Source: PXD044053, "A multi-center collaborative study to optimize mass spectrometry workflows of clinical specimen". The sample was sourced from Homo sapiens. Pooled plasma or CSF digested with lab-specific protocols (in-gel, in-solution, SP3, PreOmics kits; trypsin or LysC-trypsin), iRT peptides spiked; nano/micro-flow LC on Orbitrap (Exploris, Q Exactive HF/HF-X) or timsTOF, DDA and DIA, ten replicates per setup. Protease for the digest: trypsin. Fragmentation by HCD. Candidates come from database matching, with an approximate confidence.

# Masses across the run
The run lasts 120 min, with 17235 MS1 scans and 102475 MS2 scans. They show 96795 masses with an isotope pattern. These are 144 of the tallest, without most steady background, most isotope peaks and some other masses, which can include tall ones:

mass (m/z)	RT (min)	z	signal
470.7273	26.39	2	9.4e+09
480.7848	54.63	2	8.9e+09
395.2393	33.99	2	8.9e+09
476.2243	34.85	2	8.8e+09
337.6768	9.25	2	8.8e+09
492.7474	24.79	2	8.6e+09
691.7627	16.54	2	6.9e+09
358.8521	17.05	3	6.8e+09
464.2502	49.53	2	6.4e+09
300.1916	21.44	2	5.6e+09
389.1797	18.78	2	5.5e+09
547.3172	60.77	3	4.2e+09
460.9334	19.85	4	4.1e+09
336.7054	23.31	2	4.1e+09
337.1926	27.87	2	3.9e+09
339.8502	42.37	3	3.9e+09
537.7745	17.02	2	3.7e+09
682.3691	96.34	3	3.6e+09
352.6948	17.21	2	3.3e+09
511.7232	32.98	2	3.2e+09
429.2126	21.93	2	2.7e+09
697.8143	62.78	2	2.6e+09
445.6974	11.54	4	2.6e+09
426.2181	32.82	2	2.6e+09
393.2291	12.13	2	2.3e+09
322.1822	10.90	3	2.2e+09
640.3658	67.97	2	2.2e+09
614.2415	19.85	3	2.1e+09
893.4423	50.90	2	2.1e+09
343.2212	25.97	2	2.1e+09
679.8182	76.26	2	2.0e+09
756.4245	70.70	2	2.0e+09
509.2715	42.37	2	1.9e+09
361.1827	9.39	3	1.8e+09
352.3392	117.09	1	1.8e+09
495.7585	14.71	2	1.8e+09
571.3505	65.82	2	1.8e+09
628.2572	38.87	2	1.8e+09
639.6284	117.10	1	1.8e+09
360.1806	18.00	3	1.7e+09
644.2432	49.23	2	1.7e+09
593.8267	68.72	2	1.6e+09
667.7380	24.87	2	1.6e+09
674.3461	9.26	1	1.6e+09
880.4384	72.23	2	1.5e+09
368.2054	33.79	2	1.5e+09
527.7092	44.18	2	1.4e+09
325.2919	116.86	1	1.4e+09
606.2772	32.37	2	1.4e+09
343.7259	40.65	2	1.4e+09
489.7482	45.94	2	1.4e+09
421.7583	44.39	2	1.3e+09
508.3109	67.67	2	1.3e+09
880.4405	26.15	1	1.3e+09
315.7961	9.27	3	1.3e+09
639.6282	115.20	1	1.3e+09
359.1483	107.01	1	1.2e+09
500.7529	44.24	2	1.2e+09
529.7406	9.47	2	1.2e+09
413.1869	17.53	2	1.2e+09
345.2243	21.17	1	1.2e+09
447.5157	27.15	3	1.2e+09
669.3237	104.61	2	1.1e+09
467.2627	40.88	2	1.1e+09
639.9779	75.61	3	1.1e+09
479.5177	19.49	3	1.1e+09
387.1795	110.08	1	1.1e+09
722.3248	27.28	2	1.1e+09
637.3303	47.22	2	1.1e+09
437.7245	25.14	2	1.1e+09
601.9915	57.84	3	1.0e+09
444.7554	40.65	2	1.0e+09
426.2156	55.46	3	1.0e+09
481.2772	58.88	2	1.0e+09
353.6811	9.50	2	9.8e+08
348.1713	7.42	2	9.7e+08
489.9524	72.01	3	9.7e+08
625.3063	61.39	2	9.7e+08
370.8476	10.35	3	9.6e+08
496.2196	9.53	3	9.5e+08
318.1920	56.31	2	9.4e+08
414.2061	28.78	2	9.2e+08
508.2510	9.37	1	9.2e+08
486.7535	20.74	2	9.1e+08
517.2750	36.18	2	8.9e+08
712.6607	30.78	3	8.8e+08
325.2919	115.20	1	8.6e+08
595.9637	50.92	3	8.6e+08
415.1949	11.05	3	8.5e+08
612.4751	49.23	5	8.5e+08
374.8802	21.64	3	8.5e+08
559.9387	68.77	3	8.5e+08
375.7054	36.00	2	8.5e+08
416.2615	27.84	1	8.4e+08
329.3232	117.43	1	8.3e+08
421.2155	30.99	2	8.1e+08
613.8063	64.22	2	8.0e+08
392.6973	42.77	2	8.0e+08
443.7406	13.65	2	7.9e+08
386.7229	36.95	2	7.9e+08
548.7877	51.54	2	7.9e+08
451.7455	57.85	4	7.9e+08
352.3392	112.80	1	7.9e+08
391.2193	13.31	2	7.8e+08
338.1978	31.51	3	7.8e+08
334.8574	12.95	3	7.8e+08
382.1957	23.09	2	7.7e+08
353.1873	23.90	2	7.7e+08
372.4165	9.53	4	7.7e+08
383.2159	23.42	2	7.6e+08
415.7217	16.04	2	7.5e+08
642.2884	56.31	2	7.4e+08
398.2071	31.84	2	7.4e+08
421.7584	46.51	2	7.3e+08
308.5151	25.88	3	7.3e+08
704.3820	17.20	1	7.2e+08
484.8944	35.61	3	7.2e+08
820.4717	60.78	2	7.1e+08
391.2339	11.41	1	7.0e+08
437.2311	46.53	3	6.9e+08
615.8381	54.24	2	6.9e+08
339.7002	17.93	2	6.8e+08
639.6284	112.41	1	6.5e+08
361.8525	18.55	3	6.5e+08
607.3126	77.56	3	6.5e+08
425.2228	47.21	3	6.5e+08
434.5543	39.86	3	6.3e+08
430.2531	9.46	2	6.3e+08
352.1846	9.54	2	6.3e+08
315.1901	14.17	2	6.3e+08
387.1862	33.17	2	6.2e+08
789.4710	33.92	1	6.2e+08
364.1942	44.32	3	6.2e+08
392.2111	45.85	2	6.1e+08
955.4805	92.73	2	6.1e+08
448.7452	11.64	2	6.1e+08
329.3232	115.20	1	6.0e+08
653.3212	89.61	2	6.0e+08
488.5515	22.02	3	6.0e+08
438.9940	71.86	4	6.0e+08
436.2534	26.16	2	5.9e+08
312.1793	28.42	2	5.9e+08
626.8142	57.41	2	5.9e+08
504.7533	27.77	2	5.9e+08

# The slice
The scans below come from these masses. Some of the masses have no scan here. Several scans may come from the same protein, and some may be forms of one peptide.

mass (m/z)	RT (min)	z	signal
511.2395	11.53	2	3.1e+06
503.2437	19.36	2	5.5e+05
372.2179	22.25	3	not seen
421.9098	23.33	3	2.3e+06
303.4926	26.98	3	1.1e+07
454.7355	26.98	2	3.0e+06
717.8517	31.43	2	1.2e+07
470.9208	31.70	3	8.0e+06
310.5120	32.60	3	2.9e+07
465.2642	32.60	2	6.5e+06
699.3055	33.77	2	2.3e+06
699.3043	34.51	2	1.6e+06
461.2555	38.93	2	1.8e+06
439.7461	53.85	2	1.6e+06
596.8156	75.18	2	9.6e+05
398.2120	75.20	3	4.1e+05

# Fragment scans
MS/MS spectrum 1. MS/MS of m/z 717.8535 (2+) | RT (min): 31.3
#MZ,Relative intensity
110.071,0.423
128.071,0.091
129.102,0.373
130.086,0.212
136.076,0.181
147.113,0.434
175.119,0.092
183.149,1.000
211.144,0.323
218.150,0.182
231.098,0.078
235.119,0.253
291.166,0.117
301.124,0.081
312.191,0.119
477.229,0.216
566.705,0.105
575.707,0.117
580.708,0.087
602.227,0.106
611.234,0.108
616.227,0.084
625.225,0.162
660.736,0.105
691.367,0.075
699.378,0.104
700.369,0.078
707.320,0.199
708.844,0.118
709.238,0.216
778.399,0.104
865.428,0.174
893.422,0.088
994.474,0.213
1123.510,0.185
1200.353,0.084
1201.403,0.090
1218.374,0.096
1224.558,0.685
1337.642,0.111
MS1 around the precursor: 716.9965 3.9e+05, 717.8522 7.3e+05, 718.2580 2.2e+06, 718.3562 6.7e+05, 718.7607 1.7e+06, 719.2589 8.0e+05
Fragment ions: 147.113 y1, 291.166 y3, 477.229 y5, 691.367 y7, 778.399 y8, 865.428 y9, 994.474 y10, 1123.510 y11, 1224.558 y12, 1337.642 y13, 211.144 b2, 312.191 b3, 129.102 y1-H2O, 130.086 y1-NH3, 183.149 a2, 708.844 precursor-H2O^2, 231.098 int(TE)
Proposed sequence: PITEESSTLGEGSK
Conf.: 0.99
Source protein: Neural cell adhesion molecule L1-like protein (CHL1, O00533)

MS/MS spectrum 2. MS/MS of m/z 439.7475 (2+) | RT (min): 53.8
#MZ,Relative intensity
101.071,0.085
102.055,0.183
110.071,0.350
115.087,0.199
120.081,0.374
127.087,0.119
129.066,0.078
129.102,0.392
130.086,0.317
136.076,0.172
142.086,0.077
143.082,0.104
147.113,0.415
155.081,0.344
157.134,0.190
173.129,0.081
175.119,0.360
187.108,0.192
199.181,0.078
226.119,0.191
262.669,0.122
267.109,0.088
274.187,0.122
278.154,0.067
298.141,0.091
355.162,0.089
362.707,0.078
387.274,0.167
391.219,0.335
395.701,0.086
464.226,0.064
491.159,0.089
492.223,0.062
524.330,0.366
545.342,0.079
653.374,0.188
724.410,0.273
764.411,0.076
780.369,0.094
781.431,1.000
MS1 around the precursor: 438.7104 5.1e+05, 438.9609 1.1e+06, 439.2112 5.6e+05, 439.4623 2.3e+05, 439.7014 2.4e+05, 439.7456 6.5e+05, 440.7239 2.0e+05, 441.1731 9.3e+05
Fragment ions: 175.119 y1, 274.187 y2, 387.274 y3, 524.330 y4, 262.669 y4^2, 653.374 y5, 724.410 y6, 362.707 y6^2, 781.431 y7, 391.219 y7^2, 155.081 b2, 226.119 b3, 355.162 b4, 492.223 b5, 764.411 y7-NH3, 127.087 a2, 464.226 a5, 101.071 int(GA-CO), 129.066 int(GA), 267.109 int(EH), 102.055 immonium E, 110.071 immonium H
Proposed sequence: PGAEHIVR
Conf.: 0.99
Source protein: Neural cell adhesion molecule L1-like protein (CHL1, O00533)

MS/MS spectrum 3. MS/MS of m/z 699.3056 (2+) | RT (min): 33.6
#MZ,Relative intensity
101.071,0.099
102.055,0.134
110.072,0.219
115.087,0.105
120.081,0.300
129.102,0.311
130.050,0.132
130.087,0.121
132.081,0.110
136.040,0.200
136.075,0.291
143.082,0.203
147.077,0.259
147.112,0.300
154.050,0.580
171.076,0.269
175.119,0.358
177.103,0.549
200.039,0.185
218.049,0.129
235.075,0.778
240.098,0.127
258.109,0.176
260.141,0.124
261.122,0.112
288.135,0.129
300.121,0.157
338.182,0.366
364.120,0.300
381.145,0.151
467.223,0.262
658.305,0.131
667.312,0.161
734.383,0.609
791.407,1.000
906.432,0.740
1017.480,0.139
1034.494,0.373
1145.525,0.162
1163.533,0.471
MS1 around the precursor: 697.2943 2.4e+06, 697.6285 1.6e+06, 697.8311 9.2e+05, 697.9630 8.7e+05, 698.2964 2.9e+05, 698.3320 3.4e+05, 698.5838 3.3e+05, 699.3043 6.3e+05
Fragment ions: 175.119 y1, 338.182 y2, 467.223 y3, 734.383 y6, 791.407 y7, 906.432 y8, 1034.494 y9, 1163.533 y10, 235.075 b2, 364.120 b3, 1145.525 y10-H2O, 171.076 b2-CH4SO, 300.121 b3-CH4SO, 240.098 int(EQ-H2O), 258.109 int(EQ), 101.071 immonium Q, 102.055 immonium E, 136.075 immonium Y
Proposed sequence: SM(+15.99)EQN(+0.98)GPGLEYR
Conf.: 0.99
Source protein: Neural cell adhesion molecule L1-like protein (CHL1, O00533)

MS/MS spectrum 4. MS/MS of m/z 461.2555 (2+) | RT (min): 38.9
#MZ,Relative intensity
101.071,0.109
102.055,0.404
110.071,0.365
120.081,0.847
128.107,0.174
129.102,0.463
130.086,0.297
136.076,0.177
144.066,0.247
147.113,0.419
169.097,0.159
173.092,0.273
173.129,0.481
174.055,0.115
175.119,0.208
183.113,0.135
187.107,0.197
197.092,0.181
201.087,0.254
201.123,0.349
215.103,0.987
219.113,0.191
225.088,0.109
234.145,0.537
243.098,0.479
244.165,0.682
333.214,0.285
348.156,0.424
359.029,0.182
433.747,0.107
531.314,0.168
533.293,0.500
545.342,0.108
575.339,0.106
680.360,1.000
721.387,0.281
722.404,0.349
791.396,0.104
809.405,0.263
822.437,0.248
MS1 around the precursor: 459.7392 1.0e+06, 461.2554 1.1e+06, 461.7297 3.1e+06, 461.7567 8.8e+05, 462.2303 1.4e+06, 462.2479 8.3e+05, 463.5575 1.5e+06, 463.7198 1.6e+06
Fragment ions: 147.113 y1, 244.165 y2, 531.314 y5, 721.387 y6, 822.437 y7, 201.123 b2, 129.102 y1-H2O, 130.086 y1-NH3, 183.113 b2-H2O, 173.129 a2
Proposed sequence: VTW(+3.99)STVPK
Conf.: 0.90
Source protein: Neural cell adhesion molecule L1-like protein (CHL1, O00533)

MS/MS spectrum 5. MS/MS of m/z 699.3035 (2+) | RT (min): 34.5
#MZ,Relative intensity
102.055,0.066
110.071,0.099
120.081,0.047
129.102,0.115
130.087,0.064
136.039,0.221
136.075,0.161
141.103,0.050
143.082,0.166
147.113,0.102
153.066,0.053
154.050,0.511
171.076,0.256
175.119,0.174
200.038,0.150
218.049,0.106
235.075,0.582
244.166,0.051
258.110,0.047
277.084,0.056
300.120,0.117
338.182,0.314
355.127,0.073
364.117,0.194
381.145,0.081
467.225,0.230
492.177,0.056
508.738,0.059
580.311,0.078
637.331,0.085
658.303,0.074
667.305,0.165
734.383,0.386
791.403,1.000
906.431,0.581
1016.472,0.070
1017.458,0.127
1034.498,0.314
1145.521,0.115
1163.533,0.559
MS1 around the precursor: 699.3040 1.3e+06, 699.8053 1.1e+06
The same precursor as scan 3. The peaks in common include scan 3's y1, y2, y3, y6, y7, y8, y9 and y10.
Fragment ions: 175.119 y1, 338.182 y2, 467.225 y3, 580.311 y4, 637.331 y5, 734.383 y6, 791.403 y7, 906.431 y8, 1034.498 y9, 1163.533 y10, 235.075 b2, 364.117 b3, 492.177 b4, 1016.472 y9-H2O, 1017.458 y9-NH3, 508.738 y9-H2O^2, 1145.521 y10-H2O, 171.076 b2-CH4SO, 300.120 b3-CH4SO, 667.305 precursor-CH4SO^2, 258.110 int(EQ), 277.084 int(M(+15.99)E), 102.055 immonium E, 136.075 immonium Y
Proposed sequence: SM(+15.99)EQN(+0.98)GPGLEYR
Conf.: 0.99
Source protein: Neural cell adhesion molecule L1-like protein (CHL1, O00533)

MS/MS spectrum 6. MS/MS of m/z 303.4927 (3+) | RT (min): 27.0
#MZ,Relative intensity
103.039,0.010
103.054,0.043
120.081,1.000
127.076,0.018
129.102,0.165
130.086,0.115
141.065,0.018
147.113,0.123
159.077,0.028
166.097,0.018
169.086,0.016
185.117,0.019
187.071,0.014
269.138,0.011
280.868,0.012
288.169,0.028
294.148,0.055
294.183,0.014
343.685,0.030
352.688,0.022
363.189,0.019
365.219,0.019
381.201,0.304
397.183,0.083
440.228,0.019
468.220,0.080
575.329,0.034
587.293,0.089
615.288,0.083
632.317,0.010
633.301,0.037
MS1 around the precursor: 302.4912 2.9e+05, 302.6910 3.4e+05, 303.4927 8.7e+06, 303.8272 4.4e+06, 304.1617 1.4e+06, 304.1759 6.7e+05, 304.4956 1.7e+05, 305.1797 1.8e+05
Fragment ions: 147.113 y1, 294.183 y2, 365.219 y3, 397.183 b3, 615.288 b5, 129.102 y1-H2O, 130.086 y1-NH3, 587.293 a5, 120.081 immonium F
Proposed sequence: (-17.03)-QERFAFK
Conf.: 0.95
Source protein: Protein phosphatase 1 regulatory subunit 3B (PPP1R3B, Q86XI6)

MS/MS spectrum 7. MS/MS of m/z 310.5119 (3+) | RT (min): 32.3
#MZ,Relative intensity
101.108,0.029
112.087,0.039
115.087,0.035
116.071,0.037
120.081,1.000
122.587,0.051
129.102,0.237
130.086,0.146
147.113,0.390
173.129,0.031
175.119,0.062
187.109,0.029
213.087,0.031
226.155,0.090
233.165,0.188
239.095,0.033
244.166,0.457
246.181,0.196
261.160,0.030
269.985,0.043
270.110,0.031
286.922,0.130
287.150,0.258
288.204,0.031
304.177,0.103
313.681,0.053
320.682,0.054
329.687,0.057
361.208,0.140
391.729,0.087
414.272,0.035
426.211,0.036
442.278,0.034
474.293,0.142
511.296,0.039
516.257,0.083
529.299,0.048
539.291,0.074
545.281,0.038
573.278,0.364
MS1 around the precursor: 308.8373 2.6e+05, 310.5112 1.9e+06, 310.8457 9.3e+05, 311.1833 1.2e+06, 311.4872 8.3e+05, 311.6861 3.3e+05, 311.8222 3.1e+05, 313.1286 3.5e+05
Fragment ions: 147.113 y1, 244.166 y2, 122.587 y2^2, 414.272 y4, 529.299 y5, 313.681 y6^2, 391.729 y7^2, 304.177 b2, 516.257 b4, 573.278 b5, 129.102 y1-H2O, 130.086 y1-NH3, 226.155 y2-H2O, 287.150 b2-NH3, 545.281 a5, 213.087 int(PD), 270.110 int(PDG), 426.211 int(RPDG), 101.108 immonium K, 112.087 immonium R-NH3, 120.081 immonium F
Proposed sequence: FRPDGLPK
Conf.: 0.99
Source protein: Serum amyloid A-4 protein (SAA4, P35542)

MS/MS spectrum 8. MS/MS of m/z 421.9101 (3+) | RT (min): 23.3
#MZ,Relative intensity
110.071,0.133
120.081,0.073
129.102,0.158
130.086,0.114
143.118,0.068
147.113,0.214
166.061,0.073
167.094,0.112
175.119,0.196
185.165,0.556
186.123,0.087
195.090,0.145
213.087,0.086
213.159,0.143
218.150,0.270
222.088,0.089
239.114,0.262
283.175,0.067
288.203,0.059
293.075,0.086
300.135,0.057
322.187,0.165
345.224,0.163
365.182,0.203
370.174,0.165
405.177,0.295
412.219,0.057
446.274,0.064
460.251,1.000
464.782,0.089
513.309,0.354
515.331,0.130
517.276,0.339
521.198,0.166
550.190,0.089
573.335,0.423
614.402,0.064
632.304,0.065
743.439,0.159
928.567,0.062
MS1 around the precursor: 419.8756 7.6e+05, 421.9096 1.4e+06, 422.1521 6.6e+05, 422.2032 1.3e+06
Fragment ions: 175.119 y1, 288.203 y2, 515.331 y4, 614.402 y5, 743.439 y6, 464.782 y7^2, 513.309 y8^2, 239.114 b2, 412.219 int(PK(+57.02)E), 110.071 immonium H
Proposed sequence: THPK(+57.02)EVNILR
Conf.: 0.75
Source protein: Neural cell adhesion molecule L1-like protein (CHL1, O00533), if the peptide is right

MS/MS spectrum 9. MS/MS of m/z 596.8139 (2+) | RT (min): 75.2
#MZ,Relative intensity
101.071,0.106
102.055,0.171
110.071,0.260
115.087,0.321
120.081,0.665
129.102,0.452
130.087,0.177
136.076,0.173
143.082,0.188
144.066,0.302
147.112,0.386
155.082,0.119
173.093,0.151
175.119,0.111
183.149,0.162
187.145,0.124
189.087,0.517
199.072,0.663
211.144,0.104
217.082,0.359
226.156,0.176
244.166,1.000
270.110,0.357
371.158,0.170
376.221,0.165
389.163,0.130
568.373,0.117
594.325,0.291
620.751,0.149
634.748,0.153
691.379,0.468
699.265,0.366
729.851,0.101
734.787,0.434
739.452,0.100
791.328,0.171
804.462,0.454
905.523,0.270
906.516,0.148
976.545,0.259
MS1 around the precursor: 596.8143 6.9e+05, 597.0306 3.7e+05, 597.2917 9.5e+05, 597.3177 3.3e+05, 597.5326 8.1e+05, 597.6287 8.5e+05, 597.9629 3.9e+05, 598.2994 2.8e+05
Fragment ions: 147.112 y1, 244.166 y2, 691.379 y6, 804.462 y7, 976.545 y9, 217.082 b2, 389.163 b4, 129.102 y1-H2O, 130.087 y1-NH3, 226.156 y2-H2O, 199.072 b2-H2O, 270.110 b3-H2O, 371.158 b4-H2O, 189.087 a2, 155.082 int(TA-H2O), 173.093 int(TA), 183.149 int(LP-CO), 211.144 int(LP)
Proposed sequence: DTATLSW(+3.99)GLPK
Conf.: 0.85
Source protein: Neural cell adhesion molecule L1-like protein (CHL1, O00533)

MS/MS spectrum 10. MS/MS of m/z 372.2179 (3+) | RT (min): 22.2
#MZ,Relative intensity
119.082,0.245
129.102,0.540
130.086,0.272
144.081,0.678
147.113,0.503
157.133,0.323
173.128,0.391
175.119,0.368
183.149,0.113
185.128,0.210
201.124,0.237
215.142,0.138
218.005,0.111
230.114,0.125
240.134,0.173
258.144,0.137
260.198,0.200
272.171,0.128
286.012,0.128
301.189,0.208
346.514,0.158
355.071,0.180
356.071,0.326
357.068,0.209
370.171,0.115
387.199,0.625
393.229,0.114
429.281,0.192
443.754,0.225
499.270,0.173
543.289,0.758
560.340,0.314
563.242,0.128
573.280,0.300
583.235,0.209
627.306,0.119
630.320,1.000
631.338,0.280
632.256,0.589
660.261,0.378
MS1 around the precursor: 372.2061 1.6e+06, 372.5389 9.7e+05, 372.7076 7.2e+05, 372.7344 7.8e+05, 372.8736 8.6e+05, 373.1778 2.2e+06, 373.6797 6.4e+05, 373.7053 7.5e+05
Fragment ions: 147.113 y1, 429.281 y3, 215.142 y3^2, 573.280 b5, 129.102 y1-H2O, 130.086 y1-NH3, 144.081 b2-NH3^2
Proposed sequence: FRPDGLPK(+57.02)K
Conf.: 0.30
Source protein: Serum amyloid A-4 protein (SAA4, P35542), if the peptide is right

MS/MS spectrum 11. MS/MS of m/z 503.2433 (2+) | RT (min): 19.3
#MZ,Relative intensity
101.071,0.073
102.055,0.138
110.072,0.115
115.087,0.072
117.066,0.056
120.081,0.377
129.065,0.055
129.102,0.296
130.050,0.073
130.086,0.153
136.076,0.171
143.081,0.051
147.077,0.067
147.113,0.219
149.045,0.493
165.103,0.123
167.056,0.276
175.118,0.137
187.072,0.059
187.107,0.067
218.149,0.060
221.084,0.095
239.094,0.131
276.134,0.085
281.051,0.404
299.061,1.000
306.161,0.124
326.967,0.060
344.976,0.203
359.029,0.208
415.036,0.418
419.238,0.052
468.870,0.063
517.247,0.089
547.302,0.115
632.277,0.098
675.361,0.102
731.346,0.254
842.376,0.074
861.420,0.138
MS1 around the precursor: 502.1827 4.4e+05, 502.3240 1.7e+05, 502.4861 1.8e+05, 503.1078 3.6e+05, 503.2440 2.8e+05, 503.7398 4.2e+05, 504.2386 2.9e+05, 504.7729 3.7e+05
Fragment ions: 175.118 y1, 306.161 y2, 419.238 y3, 547.302 y4, 675.361 y5, 861.420 y7, 117.066 a2, 101.071 immonium Q, 102.055 immonium E
Proposed sequence: GSGEQQIMR
Conf.: 0.90
Source protein: Sushi domain-containing protein 5 (SUSD5, O60279)

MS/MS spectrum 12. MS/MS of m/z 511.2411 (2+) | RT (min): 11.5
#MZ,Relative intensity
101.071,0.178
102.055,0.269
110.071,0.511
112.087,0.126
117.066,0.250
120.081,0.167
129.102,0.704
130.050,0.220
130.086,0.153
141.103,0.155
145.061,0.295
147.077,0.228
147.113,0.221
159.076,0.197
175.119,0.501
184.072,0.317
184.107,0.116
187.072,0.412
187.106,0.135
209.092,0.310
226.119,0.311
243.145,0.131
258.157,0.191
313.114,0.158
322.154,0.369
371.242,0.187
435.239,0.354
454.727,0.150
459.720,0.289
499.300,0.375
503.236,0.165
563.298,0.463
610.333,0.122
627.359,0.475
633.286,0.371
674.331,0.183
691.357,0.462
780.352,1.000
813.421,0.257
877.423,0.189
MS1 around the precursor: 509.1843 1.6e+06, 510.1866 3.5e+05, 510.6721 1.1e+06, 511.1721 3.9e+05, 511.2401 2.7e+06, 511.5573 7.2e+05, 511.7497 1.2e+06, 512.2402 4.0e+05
Against scan 11, the neutral mass is about 16.00 Da heavier. The peaks in common include scan 11's y1. Shifted by that mass: that scan's y2 to 322.154, y3 to 435.239, y4 to 563.298, y5 to 691.357, y7 to 877.423.
Fragment ions: 175.119 y1, 322.154 y2, 435.239 y3, 563.298 y4, 691.357 y5, 877.423 y7, 145.061 b2, 258.157 y2-CH4SO, 371.242 y3-CH4SO, 499.300 y4-CH4SO, 627.359 y5-CH4SO, 674.331 y5-NH3, 813.421 y7-CH4SO, 184.072 b3-H2O, 313.114 b4-H2O, 117.066 a2, 101.071 immonium Q, 102.055 immonium E, 112.087 immonium R-NH3
Proposed sequence: GSGEQQIM(+15.99)R
Conf.: 0.99
Source protein: Sushi domain-containing protein 5 (SUSD5, O60279)

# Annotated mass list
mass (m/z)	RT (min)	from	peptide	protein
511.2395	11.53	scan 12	GSGEQQIM(+15.99)R	SUSD5
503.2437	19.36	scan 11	GSGEQQIMR	SUSD5
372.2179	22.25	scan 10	FRPDGLPK(+57.02)K (only a guess)	SAA4, if the peptide is right
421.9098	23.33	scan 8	THPK(+57.02)EVNILR (uncertain)	CHL1, if the peptide is right
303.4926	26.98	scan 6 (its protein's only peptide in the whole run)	(-17.03)-QERFAFK	PPP1R3B (rests on one peptide)
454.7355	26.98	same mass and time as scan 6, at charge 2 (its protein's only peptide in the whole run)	(-17.03)-QERFAFK	PPP1R3B (rests on one peptide)
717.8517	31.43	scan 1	PITEESSTLGEGSK	CHL1
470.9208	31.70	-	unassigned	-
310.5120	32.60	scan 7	FRPDGLPK	SAA4
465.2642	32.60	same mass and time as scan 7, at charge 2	FRPDGLPK	SAA4
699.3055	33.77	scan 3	SM(+15.99)EQN(+0.98)GPGLEYR	CHL1
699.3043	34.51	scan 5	SM(+15.99)EQN(+0.98)GPGLEYR	CHL1
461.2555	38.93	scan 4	VTW(+3.99)STVPK	CHL1
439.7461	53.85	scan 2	PGAEHIVR	CHL1
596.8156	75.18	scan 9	DTATLSW(+3.99)GLPK	CHL1
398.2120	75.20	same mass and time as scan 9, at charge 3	DTATLSW(+3.99)GLPK	CHL1

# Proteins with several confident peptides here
- Scans 1, 2, 3, 4, 5 and 9: 5 peptides of Neural cell adhesion molecule L1-like protein (CHL1, O00533). These scans cover residues 737-748, 828-835, 930-940, 1004-1017 and 1039-1046 of its 1208 residues. Scan 8 may belong here too.